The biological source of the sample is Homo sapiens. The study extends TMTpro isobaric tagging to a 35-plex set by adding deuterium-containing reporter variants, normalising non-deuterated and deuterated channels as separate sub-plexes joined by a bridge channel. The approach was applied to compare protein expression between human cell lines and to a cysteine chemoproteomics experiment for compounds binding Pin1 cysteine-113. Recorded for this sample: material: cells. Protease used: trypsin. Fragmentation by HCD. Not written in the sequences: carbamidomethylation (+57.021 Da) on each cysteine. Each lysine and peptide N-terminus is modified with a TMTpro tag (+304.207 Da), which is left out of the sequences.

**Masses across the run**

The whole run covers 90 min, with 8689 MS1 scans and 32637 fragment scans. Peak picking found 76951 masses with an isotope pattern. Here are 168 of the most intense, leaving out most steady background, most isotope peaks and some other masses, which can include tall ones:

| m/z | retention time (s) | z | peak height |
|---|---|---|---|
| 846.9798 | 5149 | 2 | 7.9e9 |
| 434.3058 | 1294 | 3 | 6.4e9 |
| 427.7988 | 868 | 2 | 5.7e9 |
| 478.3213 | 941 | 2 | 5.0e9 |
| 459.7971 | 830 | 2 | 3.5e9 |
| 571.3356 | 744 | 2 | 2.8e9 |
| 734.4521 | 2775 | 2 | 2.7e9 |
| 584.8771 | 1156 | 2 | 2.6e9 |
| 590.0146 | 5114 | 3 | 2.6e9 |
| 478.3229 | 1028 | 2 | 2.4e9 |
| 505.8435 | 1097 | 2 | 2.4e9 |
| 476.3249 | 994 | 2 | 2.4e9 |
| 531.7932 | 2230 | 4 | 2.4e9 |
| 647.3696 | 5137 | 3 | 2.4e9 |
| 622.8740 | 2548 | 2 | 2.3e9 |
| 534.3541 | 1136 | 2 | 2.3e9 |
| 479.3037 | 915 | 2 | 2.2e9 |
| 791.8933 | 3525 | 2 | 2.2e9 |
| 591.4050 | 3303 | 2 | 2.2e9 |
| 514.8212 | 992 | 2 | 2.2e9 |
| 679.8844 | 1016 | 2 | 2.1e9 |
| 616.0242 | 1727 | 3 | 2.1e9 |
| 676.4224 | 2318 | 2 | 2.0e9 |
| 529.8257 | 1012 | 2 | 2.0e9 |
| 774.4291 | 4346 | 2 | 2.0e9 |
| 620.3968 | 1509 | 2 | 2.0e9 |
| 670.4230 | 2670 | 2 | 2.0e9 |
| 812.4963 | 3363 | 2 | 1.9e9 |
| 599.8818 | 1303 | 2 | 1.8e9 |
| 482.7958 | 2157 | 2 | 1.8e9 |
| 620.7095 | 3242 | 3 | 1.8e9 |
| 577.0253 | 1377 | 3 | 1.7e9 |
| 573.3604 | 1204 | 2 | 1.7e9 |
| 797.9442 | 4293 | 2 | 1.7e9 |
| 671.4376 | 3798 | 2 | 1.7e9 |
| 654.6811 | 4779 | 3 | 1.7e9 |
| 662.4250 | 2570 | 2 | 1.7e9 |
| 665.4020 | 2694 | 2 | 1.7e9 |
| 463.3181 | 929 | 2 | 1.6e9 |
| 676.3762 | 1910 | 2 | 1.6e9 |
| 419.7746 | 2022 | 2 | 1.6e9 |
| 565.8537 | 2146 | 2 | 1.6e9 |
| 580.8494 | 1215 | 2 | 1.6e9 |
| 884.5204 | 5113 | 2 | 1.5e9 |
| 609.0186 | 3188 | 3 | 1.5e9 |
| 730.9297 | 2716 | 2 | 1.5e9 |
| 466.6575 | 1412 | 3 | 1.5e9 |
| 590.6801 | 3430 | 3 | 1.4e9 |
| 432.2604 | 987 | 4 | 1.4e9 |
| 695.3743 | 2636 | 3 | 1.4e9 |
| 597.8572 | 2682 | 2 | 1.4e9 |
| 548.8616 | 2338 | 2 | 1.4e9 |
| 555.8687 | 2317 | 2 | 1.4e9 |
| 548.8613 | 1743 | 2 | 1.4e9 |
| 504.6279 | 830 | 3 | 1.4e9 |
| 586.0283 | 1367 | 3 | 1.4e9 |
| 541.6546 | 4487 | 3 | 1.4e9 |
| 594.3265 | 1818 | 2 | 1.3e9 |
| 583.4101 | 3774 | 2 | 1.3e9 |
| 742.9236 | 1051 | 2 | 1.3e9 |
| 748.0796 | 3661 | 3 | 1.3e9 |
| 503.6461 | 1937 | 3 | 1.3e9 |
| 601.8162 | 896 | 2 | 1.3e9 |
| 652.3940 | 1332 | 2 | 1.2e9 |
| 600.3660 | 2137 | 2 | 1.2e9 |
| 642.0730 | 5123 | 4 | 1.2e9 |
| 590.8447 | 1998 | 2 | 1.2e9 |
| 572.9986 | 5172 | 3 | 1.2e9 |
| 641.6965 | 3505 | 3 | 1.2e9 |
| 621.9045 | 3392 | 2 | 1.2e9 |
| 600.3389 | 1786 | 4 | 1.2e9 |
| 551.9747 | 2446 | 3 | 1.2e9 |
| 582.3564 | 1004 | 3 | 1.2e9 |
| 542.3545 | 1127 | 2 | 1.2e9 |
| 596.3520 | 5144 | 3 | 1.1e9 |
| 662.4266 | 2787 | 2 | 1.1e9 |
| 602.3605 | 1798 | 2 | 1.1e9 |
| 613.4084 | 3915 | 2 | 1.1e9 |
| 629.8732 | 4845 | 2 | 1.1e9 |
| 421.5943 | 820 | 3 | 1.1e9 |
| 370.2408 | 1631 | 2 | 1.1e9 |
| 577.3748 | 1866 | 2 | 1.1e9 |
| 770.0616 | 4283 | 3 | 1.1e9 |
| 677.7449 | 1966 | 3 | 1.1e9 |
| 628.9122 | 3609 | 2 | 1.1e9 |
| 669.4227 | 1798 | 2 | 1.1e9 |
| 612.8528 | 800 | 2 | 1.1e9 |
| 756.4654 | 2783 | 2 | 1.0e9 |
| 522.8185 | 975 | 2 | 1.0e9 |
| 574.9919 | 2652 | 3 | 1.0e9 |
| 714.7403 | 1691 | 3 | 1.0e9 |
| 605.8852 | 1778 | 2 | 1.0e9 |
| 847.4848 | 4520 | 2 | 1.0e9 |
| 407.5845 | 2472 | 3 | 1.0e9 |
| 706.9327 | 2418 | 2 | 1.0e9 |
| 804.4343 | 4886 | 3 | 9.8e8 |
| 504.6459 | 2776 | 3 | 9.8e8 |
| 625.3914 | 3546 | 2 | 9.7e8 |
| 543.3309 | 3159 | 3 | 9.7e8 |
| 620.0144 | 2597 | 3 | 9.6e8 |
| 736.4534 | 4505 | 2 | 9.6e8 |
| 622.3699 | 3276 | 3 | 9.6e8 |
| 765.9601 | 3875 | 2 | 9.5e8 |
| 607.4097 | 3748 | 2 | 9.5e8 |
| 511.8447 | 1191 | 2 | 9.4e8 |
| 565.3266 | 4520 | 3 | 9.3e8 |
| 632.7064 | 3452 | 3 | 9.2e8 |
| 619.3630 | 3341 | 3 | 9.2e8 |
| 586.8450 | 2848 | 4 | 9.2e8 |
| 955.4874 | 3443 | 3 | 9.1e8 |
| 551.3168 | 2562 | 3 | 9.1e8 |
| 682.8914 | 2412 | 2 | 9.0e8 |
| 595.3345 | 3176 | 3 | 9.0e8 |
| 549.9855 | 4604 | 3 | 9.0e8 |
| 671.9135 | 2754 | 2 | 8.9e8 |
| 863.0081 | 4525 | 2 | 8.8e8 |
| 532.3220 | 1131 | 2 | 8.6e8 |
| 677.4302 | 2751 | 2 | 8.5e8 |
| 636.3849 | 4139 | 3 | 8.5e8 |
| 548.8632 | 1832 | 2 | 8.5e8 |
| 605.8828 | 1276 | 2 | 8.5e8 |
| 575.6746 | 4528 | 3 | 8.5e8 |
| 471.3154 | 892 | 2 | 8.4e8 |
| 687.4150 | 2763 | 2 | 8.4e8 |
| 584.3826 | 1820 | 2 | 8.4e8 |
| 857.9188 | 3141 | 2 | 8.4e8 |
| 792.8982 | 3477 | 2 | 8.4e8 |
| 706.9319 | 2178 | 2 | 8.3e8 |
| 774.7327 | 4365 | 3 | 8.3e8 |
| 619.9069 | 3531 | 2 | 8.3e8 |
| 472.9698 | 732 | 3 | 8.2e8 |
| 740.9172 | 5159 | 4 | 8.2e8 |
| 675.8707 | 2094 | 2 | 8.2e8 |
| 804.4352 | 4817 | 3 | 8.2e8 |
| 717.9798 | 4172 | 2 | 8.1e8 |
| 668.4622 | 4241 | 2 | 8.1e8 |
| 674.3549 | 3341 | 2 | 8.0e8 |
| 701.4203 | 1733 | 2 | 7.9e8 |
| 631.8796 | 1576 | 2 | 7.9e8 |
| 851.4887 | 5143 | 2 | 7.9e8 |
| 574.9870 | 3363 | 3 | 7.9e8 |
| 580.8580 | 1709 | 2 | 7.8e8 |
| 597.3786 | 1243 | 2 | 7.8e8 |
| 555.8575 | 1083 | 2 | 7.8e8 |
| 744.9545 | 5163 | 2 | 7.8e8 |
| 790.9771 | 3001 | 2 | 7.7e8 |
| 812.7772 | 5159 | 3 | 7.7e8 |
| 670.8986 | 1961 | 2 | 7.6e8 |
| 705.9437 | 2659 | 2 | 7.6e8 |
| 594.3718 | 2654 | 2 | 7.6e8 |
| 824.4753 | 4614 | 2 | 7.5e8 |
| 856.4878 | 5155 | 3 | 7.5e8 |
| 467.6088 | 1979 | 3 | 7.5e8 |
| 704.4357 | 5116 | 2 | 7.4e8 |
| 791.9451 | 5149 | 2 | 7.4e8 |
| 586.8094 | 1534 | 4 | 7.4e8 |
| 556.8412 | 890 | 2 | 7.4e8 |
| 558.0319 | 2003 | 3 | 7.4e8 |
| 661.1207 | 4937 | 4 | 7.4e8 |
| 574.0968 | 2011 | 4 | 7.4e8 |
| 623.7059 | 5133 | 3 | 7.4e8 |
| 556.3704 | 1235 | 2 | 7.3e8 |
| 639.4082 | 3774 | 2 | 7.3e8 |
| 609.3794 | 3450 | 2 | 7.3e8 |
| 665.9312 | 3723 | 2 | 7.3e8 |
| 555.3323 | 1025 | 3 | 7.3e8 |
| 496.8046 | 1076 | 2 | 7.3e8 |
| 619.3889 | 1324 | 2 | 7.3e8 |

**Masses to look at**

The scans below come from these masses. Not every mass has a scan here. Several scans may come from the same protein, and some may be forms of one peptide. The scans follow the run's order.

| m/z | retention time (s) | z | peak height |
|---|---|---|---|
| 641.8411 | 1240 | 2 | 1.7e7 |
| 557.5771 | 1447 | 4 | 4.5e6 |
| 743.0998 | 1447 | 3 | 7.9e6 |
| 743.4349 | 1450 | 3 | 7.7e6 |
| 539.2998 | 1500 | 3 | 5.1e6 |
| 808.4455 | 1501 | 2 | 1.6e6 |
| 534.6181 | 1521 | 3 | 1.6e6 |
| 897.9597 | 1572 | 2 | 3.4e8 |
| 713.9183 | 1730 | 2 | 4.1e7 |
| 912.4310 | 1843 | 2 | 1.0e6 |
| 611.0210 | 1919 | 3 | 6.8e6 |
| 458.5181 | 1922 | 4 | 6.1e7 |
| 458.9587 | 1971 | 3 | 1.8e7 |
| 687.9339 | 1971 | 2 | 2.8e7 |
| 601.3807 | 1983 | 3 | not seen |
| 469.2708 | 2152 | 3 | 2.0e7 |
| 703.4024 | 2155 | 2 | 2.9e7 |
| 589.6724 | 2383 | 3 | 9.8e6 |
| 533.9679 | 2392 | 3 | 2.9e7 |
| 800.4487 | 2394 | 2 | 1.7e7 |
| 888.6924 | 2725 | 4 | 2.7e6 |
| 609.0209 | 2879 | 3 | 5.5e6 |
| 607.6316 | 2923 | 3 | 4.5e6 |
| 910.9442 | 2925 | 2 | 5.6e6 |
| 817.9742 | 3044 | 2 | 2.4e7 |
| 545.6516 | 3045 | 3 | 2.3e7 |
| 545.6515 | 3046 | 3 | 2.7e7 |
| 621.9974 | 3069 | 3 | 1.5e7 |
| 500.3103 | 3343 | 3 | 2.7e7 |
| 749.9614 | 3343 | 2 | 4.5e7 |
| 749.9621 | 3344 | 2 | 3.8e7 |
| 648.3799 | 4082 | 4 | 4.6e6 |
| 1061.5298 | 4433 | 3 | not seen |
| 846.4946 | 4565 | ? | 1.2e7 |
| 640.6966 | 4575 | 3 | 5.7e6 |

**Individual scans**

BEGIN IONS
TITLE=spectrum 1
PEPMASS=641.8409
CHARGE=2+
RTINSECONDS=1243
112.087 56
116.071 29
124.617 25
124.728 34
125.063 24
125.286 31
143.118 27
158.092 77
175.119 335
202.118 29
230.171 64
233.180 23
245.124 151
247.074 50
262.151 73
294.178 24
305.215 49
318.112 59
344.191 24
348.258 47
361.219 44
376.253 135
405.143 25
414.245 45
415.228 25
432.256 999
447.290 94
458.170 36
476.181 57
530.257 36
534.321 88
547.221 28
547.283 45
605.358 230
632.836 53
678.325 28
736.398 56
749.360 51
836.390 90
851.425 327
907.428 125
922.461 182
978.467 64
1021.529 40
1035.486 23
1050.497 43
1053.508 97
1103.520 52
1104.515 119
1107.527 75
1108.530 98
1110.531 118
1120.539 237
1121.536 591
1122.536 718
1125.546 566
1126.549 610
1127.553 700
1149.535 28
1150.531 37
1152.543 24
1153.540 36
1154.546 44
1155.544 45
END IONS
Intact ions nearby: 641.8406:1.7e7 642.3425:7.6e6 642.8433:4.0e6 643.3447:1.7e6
Best candidate: AASAMDAVSR, 0.99
Explained peaks: {"R-NH3 immonium": 112.087, "y1-NH3": 158.092, "y1": 175.119, "y2-NH3": 245.124, "internal MD": 247.074, "y2": 262.151, "whole tag": 305.215, "internal AMD": 318.112, "y3-NH3": 344.191, "a1": 348.258, "y3": 361.219, "b1": 376.253, "internal SAMD": 405.143, "y4-H2O": 414.245, "y4-NH3": 415.228, "y4": 432.256, "b2": 447.290, "y5-NH3": 530.257, "b3": 534.321, "y5": 547.283, "b4": 605.358, "precursor-H2O^2": 632.836, "y6": 678.325, "b5": 736.398, "y7": 749.360, "y8": 836.390, "b6": 851.425, "y9": 907.428, "b7": 922.461, "b8": 1021.529}

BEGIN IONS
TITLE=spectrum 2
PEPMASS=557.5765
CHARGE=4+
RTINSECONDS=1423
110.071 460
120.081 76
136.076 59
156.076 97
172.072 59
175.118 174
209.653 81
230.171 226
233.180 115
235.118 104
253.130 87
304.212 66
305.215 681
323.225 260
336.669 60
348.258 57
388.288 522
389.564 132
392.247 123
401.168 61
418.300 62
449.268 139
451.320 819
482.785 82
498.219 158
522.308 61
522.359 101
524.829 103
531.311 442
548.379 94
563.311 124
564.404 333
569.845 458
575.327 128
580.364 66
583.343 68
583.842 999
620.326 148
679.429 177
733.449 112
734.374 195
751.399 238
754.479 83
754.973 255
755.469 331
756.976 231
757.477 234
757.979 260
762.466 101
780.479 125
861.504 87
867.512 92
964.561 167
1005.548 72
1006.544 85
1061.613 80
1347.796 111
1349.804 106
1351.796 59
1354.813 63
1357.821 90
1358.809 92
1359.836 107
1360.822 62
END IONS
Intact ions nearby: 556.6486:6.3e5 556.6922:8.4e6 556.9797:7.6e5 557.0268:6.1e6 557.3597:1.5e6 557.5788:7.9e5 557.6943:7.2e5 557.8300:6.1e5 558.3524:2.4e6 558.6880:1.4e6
Best candidate: SGNGNKPPSTDLK, 0.99
Explained peaks: {"whole tag": 305.215, "b1": 392.247, "internal PSTD": 401.168, "b2": 449.268, "y1": 451.320, "y6^2": 482.785, "internal PPSTD": 498.219, "y7-H2O^2": 522.308, "y7^2": 531.311, "b3": 563.311, "y2": 564.404, "b6-NH3^2": 575.327, "b6^2": 583.842, "b4": 620.326, "y3": 679.429, "b5": 734.374, "y4-H2O": 762.466, "y4": 780.479, "y5": 867.512, "y6": 964.561, "y7": 1061.613}

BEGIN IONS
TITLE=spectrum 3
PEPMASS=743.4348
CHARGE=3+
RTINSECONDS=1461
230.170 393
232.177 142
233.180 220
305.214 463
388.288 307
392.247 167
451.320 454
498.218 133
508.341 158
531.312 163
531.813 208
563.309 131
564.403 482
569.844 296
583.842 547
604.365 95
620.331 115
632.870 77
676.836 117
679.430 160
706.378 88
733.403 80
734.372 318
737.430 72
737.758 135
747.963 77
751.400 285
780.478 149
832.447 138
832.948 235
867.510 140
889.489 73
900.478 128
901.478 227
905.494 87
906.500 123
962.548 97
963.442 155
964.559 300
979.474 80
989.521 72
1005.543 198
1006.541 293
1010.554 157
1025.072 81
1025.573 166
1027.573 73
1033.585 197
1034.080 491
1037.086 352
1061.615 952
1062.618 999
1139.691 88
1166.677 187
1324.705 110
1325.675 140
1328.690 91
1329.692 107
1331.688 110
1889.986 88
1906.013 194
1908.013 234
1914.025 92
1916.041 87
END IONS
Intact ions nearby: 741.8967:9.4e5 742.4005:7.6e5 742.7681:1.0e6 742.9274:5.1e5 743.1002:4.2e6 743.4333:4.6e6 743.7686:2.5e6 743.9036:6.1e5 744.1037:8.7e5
Best candidate: SGNGNKPPSTDLK with an M+1 precursor, 0.99
Explained peaks: {"whole tag": 305.214, "b1": 392.247, "y1": 451.320, "internal PPSTD": 498.218, "y7^2": 531.312, "y7^2 13C": 531.813, "b3": 563.309, "y2": 564.403, "b6^2": 583.842, "b4": 620.331, "y3": 679.430, "a5": 706.378, "b5": 734.372, "precursor-NH3^3": 737.430, "precursor-NH3^3 13C": 737.758, "y4": 780.478, "b11^2": 832.447, "b11^2 13C": 832.948, "y5": 867.510, "y6": 964.559, "y7": 1061.615, "y7 13C": 1062.618, "b6": 1166.677}

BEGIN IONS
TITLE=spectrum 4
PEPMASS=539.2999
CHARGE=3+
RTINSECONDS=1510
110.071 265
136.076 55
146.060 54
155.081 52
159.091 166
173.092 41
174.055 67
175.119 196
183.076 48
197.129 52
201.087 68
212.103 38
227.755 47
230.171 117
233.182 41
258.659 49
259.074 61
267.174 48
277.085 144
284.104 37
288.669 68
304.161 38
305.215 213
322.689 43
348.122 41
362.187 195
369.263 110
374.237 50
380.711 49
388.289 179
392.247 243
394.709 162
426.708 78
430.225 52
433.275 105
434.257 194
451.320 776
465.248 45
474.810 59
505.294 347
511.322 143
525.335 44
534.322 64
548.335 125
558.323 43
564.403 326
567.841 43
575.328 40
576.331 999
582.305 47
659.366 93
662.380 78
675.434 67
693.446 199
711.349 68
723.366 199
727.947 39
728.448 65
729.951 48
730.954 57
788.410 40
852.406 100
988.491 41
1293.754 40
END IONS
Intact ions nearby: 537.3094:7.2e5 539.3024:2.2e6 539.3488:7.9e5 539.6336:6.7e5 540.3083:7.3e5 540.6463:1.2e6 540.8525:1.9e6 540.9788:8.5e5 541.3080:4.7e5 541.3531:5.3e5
Best candidate: EAAM[Oxidation]EAEIK, 0.99
Explained peaks: {"internal EA-CO": 173.092, "internal EA-H2O": 183.076, "internal EA": 201.087, "internal M[Oxidation]E-H2O": 259.074, "internal M[Oxidation]E": 277.085, "whole tag": 305.215, "internal AM[Oxidation]E": 348.122, "b1": 434.257, "y1": 451.320, "b2": 505.294, "a3": 548.335, "b3-H2O": 558.323, "y2": 564.403, "b3": 576.331, "b4-CH4SO": 659.366, "y3-H2O": 675.434, "y3": 693.446, "b4": 723.366, "b5-CH4SO": 788.410, "b5": 852.406, "b7-CH4SO": 988.491}

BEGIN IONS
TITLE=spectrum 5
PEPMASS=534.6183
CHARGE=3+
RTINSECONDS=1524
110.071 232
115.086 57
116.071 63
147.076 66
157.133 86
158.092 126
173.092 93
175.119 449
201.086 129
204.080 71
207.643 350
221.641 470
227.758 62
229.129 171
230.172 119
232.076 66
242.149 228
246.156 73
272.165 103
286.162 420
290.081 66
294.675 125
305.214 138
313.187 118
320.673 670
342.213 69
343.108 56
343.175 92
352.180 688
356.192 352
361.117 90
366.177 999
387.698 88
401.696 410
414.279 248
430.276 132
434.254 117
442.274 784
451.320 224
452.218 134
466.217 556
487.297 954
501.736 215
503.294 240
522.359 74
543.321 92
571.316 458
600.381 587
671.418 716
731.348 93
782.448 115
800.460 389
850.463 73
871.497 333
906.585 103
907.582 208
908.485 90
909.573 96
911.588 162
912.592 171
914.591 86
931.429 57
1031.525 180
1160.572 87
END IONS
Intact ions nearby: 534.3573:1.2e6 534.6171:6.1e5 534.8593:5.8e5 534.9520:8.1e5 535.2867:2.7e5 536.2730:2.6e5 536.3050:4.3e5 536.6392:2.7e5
Best candidate: HECAEALGAIAR, 0.99
Explained peaks: {"H immonium": 110.071, "y1-NH3": 158.092, "internal AE-CO": 173.092, "y1": 175.119, "internal AE": 201.086, "internal CA-CO": 204.080, "b1^2": 221.641, "y2-NH3": 229.129, "internal CA": 232.076, "internal ALG": 242.149, "y2": 246.156, "b2^2": 286.162, "internal EC": 290.081, "whole tag": 305.214, "internal ALGA": 313.187, "y3-NH3": 342.213, "internal ECA-H2O": 343.108, "internal ECA": 361.117, "b3^2": 366.177, "b4^2": 401.696, "a1": 414.279, "y4": 430.276, "b1": 442.274, "b5^2": 466.217, "y5": 487.297, "b6^2": 501.736, "a2": 543.321, "b2": 571.316, "y6": 600.381, "y7": 671.418, "b3": 731.348, "y8-H2O": 782.448, "y8": 800.460, "y9": 871.497, "b5": 931.429, "y10": 1031.525, "y11": 1160.572}

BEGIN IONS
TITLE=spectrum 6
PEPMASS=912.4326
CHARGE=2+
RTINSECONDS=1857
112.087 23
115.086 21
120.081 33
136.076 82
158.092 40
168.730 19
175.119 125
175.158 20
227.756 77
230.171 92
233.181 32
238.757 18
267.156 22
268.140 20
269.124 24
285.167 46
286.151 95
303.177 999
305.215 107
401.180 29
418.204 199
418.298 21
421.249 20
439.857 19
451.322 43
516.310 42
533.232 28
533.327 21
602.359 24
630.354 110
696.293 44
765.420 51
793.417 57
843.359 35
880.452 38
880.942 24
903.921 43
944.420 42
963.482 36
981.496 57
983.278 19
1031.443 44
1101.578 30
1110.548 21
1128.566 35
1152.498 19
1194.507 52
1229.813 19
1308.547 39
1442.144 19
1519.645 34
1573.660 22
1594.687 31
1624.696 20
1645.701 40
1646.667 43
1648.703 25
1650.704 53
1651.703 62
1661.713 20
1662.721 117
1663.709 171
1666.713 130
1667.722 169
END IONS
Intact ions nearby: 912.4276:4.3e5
Best candidate: PNNYSTFYDDQR, 0.99
Explained peaks: {"R-NH3 immonium": 112.087, "F immonium": 120.081, "Y immonium": 136.076, "y1-NH3": 158.092, "y1": 175.119, "y2-H2O": 285.167, "y2-NH3": 286.151, "y2": 303.177, "whole tag": 305.215, "y3-NH3": 401.180, "y3": 418.204, "b2": 516.310, "y4": 533.232, "a3": 602.359, "b3": 630.354, "y5": 696.293, "a4": 765.420, "b4": 793.417, "y6": 843.359, "b5": 880.452, "precursor-NH3^2": 903.921, "b6-H2O": 963.482, "b6": 981.496, "y8": 1031.443, "b7-H2O": 1110.548, "b7": 1128.566, "y9": 1194.507, "y10": 1308.547}

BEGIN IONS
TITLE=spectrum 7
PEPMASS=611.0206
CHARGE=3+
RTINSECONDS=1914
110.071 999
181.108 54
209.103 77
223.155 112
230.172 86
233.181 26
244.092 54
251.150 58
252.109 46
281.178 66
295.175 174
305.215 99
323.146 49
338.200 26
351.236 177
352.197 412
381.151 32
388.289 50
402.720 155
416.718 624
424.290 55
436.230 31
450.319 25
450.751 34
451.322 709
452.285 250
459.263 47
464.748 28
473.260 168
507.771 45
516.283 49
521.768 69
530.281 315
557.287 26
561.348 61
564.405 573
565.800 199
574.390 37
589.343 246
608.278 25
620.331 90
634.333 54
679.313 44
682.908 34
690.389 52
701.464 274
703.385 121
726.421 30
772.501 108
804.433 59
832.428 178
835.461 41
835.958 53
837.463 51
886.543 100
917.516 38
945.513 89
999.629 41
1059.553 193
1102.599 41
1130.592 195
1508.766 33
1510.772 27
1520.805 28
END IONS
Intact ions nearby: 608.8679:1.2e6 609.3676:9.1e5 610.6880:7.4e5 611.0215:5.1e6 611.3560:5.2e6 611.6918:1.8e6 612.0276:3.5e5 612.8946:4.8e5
Best candidate: FHNELNAHIK, 0.99
Explained peaks: {"H immonium": 110.071, "internal AH-CO": 181.108, "internal AH": 209.103, "internal HI-CO": 223.155, "internal NE": 244.092, "internal HI": 251.150, "internal HN": 252.109, "b2^2": 295.175, "whole tag": 305.215, "internal NAH": 323.146, "y3^2": 351.236, "b3^2": 352.197, "internal HNE": 381.151, "b4^2": 416.718, "a1": 424.290, "internal LNAH": 436.230, "y1": 451.322, "b1": 452.285, "b5-NH3^2": 464.748, "b5^2": 473.260, "b6-NH3^2": 521.768, "b6^2": 530.281, "b7-NH3^2": 557.287, "a2": 561.348, "y2": 564.405, "b7^2": 565.800, "b2": 589.343, "b8^2": 634.333, "y9^2": 690.389, "y3": 701.464, "b3": 703.385, "y4": 772.501, "a4": 804.433, "b4": 832.428, "y5": 886.543, "a5": 917.516, "b5": 945.513, "y6": 999.629, "b6": 1059.553, "a7": 1102.599, "b7": 1130.592}

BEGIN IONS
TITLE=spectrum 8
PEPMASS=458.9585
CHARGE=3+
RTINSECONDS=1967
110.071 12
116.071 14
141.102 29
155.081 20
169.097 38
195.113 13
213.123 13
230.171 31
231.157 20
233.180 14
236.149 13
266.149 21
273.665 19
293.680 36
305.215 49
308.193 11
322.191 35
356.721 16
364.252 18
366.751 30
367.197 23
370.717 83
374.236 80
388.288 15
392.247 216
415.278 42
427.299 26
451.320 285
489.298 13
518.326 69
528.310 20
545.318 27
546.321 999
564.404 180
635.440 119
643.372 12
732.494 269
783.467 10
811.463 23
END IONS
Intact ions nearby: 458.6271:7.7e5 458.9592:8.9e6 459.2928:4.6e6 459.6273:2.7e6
Best candidate: SPGPPALK, 0.99
Explained peaks: {"internal PA-CO": 141.102, "internal PG": 155.081, "internal PA": 169.097, "internal PP": 195.113, "internal PPA": 266.149, "whole tag": 305.215, "a1": 364.252, "y4^2": 366.751, "b1": 392.247, "y5^2": 415.278, "y1": 451.320, "b2": 489.298, "a3": 518.326, "b3-H2O": 528.310, "b3": 546.321, "y2": 564.404, "y3": 635.440, "b4": 643.372, "y4": 732.494, "a6": 783.467, "b6": 811.463}

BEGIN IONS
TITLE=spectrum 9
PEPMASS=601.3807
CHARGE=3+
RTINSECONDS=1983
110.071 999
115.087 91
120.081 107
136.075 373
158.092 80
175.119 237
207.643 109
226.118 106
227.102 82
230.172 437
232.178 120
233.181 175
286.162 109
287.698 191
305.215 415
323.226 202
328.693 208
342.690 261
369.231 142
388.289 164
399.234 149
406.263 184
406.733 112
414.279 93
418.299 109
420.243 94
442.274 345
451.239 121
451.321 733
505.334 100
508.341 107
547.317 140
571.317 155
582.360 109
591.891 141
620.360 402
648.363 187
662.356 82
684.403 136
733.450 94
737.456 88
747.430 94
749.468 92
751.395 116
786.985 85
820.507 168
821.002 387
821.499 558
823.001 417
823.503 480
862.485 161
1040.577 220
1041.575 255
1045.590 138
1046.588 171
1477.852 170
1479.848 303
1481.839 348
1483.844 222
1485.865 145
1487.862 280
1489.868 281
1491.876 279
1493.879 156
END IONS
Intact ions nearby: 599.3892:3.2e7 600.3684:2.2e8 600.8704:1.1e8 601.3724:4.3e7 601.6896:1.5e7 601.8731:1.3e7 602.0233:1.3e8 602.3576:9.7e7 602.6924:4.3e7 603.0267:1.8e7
Best candidate: TVDIEGKK, 0.90
Explained peaks: {"whole tag": 305.215, "b1": 406.263, "y1": 451.321, "b2": 505.334, "y5^2": 591.891, "b3": 620.360, "b4": 733.450, "b5": 862.485}

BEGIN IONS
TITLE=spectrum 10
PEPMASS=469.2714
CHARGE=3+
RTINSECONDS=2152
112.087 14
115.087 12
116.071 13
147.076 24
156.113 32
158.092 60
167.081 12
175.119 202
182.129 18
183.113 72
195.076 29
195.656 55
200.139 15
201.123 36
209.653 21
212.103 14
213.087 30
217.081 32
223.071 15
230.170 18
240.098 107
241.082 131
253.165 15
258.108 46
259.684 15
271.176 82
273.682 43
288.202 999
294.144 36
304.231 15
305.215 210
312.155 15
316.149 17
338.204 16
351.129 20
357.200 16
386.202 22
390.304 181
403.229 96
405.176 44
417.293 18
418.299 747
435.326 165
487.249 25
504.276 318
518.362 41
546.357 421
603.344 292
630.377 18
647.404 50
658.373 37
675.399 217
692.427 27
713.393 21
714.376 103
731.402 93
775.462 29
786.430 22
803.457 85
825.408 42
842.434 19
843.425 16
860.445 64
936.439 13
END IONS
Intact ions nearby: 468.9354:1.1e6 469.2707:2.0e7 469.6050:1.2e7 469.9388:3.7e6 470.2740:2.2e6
Best candidate: LQEQVTDLR, 0.99
Explained peaks: {"R-NH3 immonium": 112.087, "y1-NH3": 158.092, "y1": 175.119, "internal VT-H2O": 183.113, "internal VT": 201.123, "internal TD": 217.081, "internal QE-H2O": 240.098, "internal QE": 258.108, "y2-NH3": 271.176, "y2": 288.202, "whole tag": 305.215, "internal VTD": 316.149, "y6-H2O^2": 357.200, "y3-NH3": 386.202, "a1": 390.304, "y3": 403.229, "b1": 418.299, "y4-NH3": 487.249, "y4": 504.276, "a2": 518.362, "b2": 546.357, "y5": 603.344, "a3": 647.404, "b3-NH3": 658.373, "b3": 675.399, "y6-H2O": 713.393, "y6-NH3": 714.376, "y6": 731.402, "a4": 775.462, "b4-NH3": 786.430, "b4": 803.457, "y7-H2O": 842.434, "y7-NH3": 843.425, "y7": 860.445}

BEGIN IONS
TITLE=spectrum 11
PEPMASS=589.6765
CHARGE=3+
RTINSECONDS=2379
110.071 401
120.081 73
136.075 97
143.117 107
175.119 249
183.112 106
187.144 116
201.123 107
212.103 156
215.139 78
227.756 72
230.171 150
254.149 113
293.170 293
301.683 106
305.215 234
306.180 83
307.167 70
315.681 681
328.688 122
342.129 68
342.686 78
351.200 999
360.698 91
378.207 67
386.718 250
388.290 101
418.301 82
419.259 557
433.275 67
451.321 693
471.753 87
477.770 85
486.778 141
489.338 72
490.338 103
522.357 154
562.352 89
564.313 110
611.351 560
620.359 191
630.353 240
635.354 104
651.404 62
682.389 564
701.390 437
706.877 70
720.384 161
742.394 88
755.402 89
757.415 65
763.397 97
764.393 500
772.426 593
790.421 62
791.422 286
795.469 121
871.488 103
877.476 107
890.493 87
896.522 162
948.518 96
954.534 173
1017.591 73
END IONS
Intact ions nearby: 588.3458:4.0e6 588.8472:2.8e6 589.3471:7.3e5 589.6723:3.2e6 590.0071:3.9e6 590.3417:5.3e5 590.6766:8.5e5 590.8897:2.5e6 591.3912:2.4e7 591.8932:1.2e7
Best candidate: NPNAAVTLACK, 0.99
Explained peaks: {"whole tag": 305.215, "y2^2": 306.180, "b1": 419.259, "y1": 451.321, "y2": 611.351, "b3": 630.353, "y3": 682.389, "b4": 701.390, "b5-NH3": 755.402, "b5": 772.426, "y4": 795.469, "b6": 871.488, "y5": 896.522, "b7-H2O": 954.534}

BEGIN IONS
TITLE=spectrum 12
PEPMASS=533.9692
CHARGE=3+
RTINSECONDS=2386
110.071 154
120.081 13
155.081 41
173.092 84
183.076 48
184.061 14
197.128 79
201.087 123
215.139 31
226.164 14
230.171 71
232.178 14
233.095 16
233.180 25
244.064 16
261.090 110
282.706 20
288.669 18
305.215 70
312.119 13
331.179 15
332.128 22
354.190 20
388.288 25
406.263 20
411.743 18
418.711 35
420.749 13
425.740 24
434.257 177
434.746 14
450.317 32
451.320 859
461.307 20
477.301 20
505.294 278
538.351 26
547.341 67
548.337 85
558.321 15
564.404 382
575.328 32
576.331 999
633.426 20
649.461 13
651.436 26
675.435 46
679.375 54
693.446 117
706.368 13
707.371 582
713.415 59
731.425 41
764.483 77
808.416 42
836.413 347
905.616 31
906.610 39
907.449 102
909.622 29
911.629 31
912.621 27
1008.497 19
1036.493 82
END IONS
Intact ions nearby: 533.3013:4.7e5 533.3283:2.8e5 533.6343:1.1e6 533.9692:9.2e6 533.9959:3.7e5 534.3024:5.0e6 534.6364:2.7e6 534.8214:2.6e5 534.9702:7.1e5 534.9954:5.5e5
Compared with scan 4, the neutral mass is about 15.99 Da lighter. Recurring here: that scan's b1, b2, b3, y1, y2 and y3. Moved by the same mass: that scan's b4 to 707.371, b5 to 836.413.
Best candidate: EAAMEAEIK, 0.99
Explained peaks: {"internal EA-CO": 173.092, "internal EA-H2O": 183.076, "internal EA": 201.087, "y1^2": 226.164, "internal ME-CO": 233.095, "internal ME": 261.090, "y2^2": 282.706, "whole tag": 305.215, "internal AME": 332.128, "a1": 406.263, "b1": 434.257, "y1": 451.320, "a2": 477.301, "b2": 505.294, "a3": 548.337, "b3-H2O": 558.321, "y2": 564.404, "b3": 576.331, "y3-H2O": 675.435, "a4": 679.375, "y3": 693.446, "b4": 707.371, "y4": 764.483, "a5": 808.416, "b5": 836.413, "b6": 907.449, "a7": 1008.497, "b7": 1036.493}

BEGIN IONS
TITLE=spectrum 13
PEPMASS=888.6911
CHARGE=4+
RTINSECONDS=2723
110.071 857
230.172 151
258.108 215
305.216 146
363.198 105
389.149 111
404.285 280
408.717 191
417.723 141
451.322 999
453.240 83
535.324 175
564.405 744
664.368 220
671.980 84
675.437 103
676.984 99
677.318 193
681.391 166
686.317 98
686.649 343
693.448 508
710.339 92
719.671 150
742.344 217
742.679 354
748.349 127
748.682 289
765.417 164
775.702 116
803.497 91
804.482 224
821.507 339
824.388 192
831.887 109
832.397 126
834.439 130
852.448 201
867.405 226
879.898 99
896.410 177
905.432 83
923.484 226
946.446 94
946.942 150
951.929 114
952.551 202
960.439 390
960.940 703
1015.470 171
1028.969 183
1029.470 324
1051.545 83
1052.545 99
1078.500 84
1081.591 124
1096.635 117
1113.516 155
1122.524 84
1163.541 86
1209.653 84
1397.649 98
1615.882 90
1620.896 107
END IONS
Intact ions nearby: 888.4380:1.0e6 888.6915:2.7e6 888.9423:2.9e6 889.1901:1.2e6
Best candidate: VMETSAQSSGDHQEQHVSVQEMQELK with an M+1 precursor, 0.90
Explained peaks: {"H immonium": 110.071, "internal QE": 258.108, "whole tag": 305.216, "internal QEM": 389.149, "b1": 404.285, "y1": 451.322, "b2": 535.324, "y2": 564.405, "b3": 664.368, "y3-H2O": 675.437, "b16^3": 686.317, "b16^3 13C": 686.649, "y3": 693.448, "b18^3": 748.349, "b18^3 13C": 748.682, "b4": 765.417, "y4-H2O": 803.497, "y4-NH3": 804.482, "y4": 821.507, "b13^2": 831.887, "b5-H2O": 834.439, "b5": 852.448, "b14^2": 896.410, "b6": 923.484, "b15-NH3^2": 951.929, "y5": 952.551, "b15^2": 960.439, "b15^2 13C": 960.940, "b16^2": 1028.969, "b16^2 13C": 1029.470, "b7": 1051.545, "b7 13C": 1052.545, "b17^2": 1078.500, "y6": 1081.591, "b18-NH3^2": 1113.516, "y7": 1209.653, "b11": 1397.649}

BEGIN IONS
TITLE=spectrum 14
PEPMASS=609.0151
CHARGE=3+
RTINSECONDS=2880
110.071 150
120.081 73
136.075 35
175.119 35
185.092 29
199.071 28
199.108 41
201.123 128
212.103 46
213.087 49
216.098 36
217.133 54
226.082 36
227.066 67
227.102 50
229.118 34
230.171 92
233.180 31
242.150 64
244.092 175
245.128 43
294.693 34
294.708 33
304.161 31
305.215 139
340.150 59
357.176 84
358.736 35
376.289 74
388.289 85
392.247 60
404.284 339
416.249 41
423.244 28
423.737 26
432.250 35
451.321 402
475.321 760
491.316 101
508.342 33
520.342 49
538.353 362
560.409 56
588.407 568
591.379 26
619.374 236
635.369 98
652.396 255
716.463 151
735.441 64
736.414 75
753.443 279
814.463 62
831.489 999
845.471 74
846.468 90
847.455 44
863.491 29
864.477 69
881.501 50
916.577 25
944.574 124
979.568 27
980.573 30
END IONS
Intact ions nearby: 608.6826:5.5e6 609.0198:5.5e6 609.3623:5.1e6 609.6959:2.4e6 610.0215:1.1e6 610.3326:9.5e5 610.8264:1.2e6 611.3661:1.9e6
Best candidate: SVQPEPFFHK with an M+1 precursor, 0.99
Explained peaks: {"H immonium": 110.071, "F immonium": 120.081, "y2^2": 294.693, "whole tag": 305.215, "b1": 392.247, "y1": 451.321, "b2": 491.316, "a3": 591.379, "b3": 619.374, "b5": 845.471, "b5 13C": 846.468, "y5": 979.568, "y5 13C": 980.573}

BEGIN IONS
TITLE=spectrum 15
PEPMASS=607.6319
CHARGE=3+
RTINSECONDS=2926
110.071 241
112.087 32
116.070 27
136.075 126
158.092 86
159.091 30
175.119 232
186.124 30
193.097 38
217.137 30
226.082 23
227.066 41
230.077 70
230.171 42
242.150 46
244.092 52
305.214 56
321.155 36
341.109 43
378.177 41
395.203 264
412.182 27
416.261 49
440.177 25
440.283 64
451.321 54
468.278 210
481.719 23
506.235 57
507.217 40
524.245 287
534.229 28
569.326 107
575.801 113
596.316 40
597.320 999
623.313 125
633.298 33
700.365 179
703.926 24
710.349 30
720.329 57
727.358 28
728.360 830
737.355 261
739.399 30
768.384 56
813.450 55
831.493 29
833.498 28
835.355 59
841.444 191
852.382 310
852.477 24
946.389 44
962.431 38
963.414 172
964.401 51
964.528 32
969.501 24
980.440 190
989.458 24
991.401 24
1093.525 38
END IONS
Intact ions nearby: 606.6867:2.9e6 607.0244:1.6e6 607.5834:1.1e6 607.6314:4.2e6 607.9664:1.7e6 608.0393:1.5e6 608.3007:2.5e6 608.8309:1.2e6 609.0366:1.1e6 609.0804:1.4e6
Best candidate: YEMLQDNVEGYR, 0.99
Explained peaks: {"R-NH3 immonium": 112.087, "Y immonium": 136.075, "y1-NH3": 158.092, "y1": 175.119, "internal DN": 230.077, "internal LQ": 242.150, "internal QD": 244.092, "whole tag": 305.214, "y2-NH3": 321.155, "y3-NH3": 378.177, "y3": 395.203, "a1": 440.283, "b1": 468.278, "y8-H2O^2": 481.719, "y4-H2O": 506.235, "y4-NH3": 507.217, "y4": 524.245, "a2": 569.326, "b2": 597.320, "y5": 623.313, "a3": 700.365, "b3-H2O": 710.349, "y6-NH3": 720.329, "b3": 728.360, "y6": 737.355, "a4": 813.450, "y7-NH3": 835.355, "b4": 841.444, "y7": 852.382, "y8-H2O": 962.431, "y8-NH3": 963.414, "b5": 969.501, "y8": 980.440, "y9": 1093.525}

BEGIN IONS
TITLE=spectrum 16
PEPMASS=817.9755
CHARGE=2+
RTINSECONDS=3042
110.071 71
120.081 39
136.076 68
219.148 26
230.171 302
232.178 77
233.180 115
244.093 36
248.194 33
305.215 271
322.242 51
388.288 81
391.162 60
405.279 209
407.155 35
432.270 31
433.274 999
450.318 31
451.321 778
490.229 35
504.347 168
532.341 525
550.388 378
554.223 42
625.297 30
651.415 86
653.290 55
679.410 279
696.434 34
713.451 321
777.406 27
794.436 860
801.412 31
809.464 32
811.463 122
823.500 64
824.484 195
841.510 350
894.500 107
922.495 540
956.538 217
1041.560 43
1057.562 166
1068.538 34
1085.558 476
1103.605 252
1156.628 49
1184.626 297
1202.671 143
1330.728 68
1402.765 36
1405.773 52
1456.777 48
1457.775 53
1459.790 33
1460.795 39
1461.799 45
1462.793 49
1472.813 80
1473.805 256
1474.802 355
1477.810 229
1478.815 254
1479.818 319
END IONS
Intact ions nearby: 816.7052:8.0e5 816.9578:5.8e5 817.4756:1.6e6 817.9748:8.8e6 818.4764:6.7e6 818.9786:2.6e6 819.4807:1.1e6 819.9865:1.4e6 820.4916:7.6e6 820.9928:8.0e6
Best candidate: QVFDQYVK, 0.99
Explained peaks: {"F immonium": 120.081, "Y immonium": 136.076, "internal DQ": 244.093, "whole tag": 305.215, "internal FDQ": 391.162, "a1": 405.279, "internal DQY": 407.155, "b1": 433.274, "y1": 451.321, "internal VFDQ": 490.229, "a2": 504.347, "b2": 532.341, "y2": 550.388, "internal FDQY": 554.223, "a3": 651.415, "b3": 679.410, "y3": 713.451, "b4-NH3": 777.406, "b4": 794.436, "precursor-NH3^2": 809.464, "y4-H2O": 823.500, "y4-NH3": 824.484, "y4": 841.510, "a5": 894.500, "b5": 922.495, "y5": 956.538, "a6": 1057.562, "b6-NH3": 1068.538, "b6": 1085.558, "y6": 1103.605, "a7": 1156.628, "b7": 1184.626, "y7": 1202.671}

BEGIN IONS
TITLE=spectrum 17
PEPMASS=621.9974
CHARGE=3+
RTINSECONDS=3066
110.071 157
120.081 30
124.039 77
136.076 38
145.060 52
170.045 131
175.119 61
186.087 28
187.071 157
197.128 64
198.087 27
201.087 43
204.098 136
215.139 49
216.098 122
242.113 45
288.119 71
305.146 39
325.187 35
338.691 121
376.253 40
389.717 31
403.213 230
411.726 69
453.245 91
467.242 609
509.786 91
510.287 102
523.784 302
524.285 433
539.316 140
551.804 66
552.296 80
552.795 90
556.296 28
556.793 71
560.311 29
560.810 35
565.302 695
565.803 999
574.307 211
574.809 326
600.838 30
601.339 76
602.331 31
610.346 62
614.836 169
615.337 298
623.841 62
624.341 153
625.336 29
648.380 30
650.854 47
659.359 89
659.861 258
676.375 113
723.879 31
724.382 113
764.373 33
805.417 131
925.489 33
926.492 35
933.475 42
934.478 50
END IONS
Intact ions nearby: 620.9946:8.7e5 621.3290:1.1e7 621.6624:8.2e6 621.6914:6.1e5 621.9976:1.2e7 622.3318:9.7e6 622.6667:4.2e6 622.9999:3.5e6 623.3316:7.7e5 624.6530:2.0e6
Best candidate: AYHEQLTVAEITNA, 0.99
Explained peaks: {"H immonium": 110.071, "Y immonium": 136.076, "y2-H2O": 186.087, "y2-NH3": 187.071, "internal LT-H2O": 197.128, "internal TN-H2O": 198.087, "internal AE": 201.087, "y2": 204.098, "internal LT": 215.139, "internal TN": 216.098, "y3-NH3": 288.119, "y3": 305.146, "b3^2": 338.691, "b1": 376.253, "b4^2": 403.213, "b5^2": 467.242, "b6^2": 523.784, "b2": 539.316, "b7-H2O^2": 565.302, "b7^2": 574.307, "b8-H2O^2": 614.836, "b8^2": 623.841, "a3": 648.380, "b9^2": 659.359, "b3": 676.375, "b10^2": 723.879, "b4": 805.417, "b5": 933.475, "b5 13C": 934.478}

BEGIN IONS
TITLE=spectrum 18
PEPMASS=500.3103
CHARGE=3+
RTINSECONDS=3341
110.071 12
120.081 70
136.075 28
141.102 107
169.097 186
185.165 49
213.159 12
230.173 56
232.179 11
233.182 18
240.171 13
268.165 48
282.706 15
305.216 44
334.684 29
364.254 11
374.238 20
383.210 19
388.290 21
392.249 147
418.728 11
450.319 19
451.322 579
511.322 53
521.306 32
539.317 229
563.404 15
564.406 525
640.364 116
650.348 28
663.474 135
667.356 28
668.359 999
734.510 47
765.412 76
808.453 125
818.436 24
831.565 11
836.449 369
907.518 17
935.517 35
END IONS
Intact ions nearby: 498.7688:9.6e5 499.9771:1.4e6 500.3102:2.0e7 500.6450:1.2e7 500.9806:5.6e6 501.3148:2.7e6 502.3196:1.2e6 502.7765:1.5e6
Best candidate: SFEPAVLK, 0.99
Explained peaks: {"F immonium": 120.081, "internal PA-CO": 141.102, "internal PA": 169.097, "internal VL-CO": 185.165, "internal VL": 213.159, "internal PAV": 268.165, "y2^2": 282.706, "whole tag": 305.216, "a1": 364.254, "b1": 392.249, "y1": 451.322, "a2": 511.322, "b2-H2O": 521.306, "b2": 539.317, "y2": 564.406, "a3": 640.364, "b3-H2O": 650.348, "y3": 663.474, "b3": 668.359, "y4": 734.510, "b4": 765.412, "a5": 808.453, "b5-H2O": 818.436, "y5": 831.565, "b5": 836.449, "a6": 907.518, "b6": 935.517}

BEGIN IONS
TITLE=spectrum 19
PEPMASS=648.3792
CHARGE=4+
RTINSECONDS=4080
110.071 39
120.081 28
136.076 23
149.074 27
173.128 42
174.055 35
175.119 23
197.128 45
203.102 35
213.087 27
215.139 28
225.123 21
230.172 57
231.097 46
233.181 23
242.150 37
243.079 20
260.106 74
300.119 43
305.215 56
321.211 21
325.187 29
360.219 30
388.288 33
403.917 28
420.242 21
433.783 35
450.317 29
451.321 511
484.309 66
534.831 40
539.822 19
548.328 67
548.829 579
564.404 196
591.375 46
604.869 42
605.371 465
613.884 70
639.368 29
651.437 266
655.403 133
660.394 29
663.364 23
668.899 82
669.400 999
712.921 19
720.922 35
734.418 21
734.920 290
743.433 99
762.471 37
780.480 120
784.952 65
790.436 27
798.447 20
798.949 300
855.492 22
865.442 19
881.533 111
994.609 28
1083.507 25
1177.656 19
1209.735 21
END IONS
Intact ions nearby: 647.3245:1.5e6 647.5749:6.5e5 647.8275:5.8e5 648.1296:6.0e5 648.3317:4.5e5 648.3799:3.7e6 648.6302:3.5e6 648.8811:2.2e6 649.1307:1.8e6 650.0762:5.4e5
Best candidate: KETELQMQLTESLK, 0.99
Explained peaks: {"internal LT-H2O": 197.128, "internal ET-CO": 203.102, "internal ET-H2O": 213.087, "internal LT": 215.139, "internal ET": 231.097, "internal LQ": 242.150, "internal QM": 260.106, "whole tag": 305.215, "b2^2": 433.783, "y1": 451.321, "b3^2": 484.309, "b4-H2O^2": 539.822, "b4^2": 548.829, "y2": 564.404, "b5^2": 605.371, "y3": 651.437, "b6-H2O^2": 660.394, "b6^2": 669.400, "b7^2": 734.920, "y4-H2O": 762.471, "y4": 780.480, "b8-NH3^2": 790.436, "b8^2": 798.949, "b9^2": 855.492, "y5": 881.533, "y6": 994.609, "b5": 1209.735}

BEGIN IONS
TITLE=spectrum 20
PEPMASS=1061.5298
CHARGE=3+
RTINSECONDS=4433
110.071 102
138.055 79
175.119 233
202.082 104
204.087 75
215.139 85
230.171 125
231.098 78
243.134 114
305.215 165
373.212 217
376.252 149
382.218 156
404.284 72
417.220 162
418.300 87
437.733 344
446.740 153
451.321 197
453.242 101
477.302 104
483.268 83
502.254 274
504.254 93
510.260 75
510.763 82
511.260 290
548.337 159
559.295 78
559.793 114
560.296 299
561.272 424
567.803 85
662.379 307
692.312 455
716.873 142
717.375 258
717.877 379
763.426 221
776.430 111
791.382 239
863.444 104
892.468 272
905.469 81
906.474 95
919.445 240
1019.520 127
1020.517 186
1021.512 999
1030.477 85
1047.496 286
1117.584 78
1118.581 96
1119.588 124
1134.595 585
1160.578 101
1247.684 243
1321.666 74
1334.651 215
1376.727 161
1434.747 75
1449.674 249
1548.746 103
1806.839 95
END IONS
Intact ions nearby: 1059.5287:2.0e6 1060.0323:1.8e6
Best candidate: ATANTEEIIEGNSVDSSIQQVMGSGGQR, 0.90
Explained peaks: {"y1": 175.119, "internal NS": 202.082, "internal EI-CO": 215.139, "internal TE": 231.098, "internal EI": 243.134, "whole tag": 305.215, "b1": 376.252, "y4": 417.220, "b2": 477.302, "y5": 504.254, "b3": 548.337, "y6": 561.272, "b4": 662.379, "y7": 692.312, "b5": 763.426, "y8": 791.382, "b6": 892.468, "y9": 919.445, "b7": 1021.512, "y10-NH3": 1030.477, "y10": 1047.496, "b8": 1134.595, "y11": 1160.578, "b9": 1247.684, "y13": 1334.651, "b10": 1376.727, "y14": 1449.674, "y15": 1548.746, "y18": 1806.839}

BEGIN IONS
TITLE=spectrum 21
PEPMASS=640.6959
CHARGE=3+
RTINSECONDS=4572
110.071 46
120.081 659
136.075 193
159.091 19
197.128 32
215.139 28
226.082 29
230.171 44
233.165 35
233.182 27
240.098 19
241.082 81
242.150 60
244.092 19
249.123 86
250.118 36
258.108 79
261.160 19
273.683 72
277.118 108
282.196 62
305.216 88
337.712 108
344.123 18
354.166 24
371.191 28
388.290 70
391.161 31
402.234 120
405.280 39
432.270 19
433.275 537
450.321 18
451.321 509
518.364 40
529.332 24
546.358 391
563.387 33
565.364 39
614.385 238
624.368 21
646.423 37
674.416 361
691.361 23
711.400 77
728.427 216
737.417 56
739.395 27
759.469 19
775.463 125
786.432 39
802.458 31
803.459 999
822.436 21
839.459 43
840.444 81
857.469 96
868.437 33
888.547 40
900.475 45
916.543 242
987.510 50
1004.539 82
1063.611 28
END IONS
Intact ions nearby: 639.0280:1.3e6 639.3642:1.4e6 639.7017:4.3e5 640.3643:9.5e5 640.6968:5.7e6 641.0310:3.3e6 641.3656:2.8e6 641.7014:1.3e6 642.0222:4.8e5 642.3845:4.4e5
Best candidate: QLQEIFENYK, 0.99
Explained peaks: {"F immonium": 120.081, "Y immonium": 136.075, "internal EN-H2O": 226.082, "internal IF-CO": 233.165, "internal QE-H2O": 240.098, "internal LQ": 242.150, "internal EN": 244.092, "internal FE-CO": 249.123, "internal QE": 258.108, "internal IF": 261.160, "internal FE": 277.118, "whole tag": 305.216, "internal LQE": 371.191, "internal FEN": 391.161, "a1": 405.280, "b1": 433.275, "y1": 451.321, "a2": 518.364, "b2-NH3": 529.332, "b2": 546.358, "y2": 614.385, "a3": 646.423, "b3": 674.416, "y3-NH3": 711.400, "y3": 728.427, "a4": 775.463, "b4-NH3": 786.432, "b4": 803.459, "y4-H2O": 839.459, "y4-NH3": 840.444, "y4": 857.469, "a5": 888.547, "b5": 916.543, "y5-NH3": 987.510, "y5": 1004.539, "b6": 1063.611}

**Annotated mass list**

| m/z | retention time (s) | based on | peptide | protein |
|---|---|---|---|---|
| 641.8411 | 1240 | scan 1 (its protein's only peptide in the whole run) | AASAMDAVSR | PPP6R2 (rests on one peptide) |
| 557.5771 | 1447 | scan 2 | SGNGNKPPSTDLK | RAB13 |
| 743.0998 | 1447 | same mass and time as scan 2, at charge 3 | SGNGNKPPSTDLK | RAB13 |
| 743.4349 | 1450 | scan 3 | SGNGNKPPSTDLK with an M+1 precursor | RAB13 |
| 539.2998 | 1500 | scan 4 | EAAM[Oxidation]EAEIK | TCERG1 |
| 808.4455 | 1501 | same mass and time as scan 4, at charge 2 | EAAM[Oxidation]EAEIK | TCERG1 |
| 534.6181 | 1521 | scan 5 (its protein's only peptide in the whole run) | HECAEALGAIAR | DOHH (rests on one peptide) |
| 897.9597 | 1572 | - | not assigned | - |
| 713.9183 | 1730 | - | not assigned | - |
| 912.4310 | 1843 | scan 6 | PNNYSTFYDDQR | FKBP15 |
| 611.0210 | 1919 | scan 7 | FHNELNAHIK | TPR |
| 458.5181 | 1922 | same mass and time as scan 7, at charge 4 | FHNELNAHIK | TPR |
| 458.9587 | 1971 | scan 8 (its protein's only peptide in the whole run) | SPGPPALK | IRF2BP1 (rests on one peptide) |
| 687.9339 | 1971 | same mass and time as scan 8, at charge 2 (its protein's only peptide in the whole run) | SPGPPALK | IRF2BP1 (rests on one peptide) |
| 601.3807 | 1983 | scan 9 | TVDIEGKK | RAB13 |
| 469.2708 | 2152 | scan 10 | LQEQVTDLR | TPR |
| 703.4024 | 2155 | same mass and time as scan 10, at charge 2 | LQEQVTDLR | TPR |
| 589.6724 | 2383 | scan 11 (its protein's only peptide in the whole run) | NPNAAVTLACK | ERCC6 (rests on one peptide) |
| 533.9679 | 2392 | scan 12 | EAAMEAEIK | TCERG1 |
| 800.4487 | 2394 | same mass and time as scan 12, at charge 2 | EAAMEAEIK | TCERG1 |
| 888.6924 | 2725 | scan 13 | VMETSAQSSGDHQEQHVSVQEMQELK with an M+1 precursor | TPR |
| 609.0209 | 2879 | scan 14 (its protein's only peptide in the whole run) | SVQPEPFFHK with an M+1 precursor | NEK1 (rests on one peptide) |
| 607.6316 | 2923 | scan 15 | YEMLQDNVEGYR | TPR |
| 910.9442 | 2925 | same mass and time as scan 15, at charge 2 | YEMLQDNVEGYR | TPR |
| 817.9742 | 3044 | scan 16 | QVFDQYVK | TCERG1 |
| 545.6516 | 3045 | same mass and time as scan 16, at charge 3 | QVFDQYVK | TCERG1 |
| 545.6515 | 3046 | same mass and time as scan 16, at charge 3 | QVFDQYVK | TCERG1 |
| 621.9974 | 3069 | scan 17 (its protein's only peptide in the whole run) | AYHEQLTVAEITNA | TUBA1C (rests on one peptide) |
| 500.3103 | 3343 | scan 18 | SFEPAVLK | FTO |
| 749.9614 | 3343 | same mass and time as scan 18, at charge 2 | SFEPAVLK | FTO |
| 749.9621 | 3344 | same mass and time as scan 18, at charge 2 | SFEPAVLK | FTO |
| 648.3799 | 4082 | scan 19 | KETELQMQLTESLK | FKBP15 |
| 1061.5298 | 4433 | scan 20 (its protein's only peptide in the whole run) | ATANTEEIIEGNSVDSSIQQVMGSGGQR | GABPB2 (rests on one peptide) |
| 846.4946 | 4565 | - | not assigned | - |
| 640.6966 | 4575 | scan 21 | QLQEIFENYK | TPR |

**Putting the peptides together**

- Scans 2, 3 and 9: 2 peptides of Ras-related protein Rab-13 (RAB13, P51153). These scans cover residues 49-56 and 178-190 of its 203 residues.
- Scans 4, 12 and 16: 2 peptides of Transcription elongation regulator 1 (TCERG1, O14776). These scans cover residues 641-649 and 704-711 of its 1098 residues.
- Scans 6 and 19: 2 peptides of FK506-binding protein 15 (FKBP15, Q5T1M5). These scans cover residues 136-147 and 665-678 of its 1219 residues.
- Scans 7, 10, 13, 15 and 21: 5 peptides of Nucleoprotein TPR (TPR, P12270). These scans cover residues 275-284, 674-683, 700-708, 725-736 and 1455-1480 of its 2363 residues.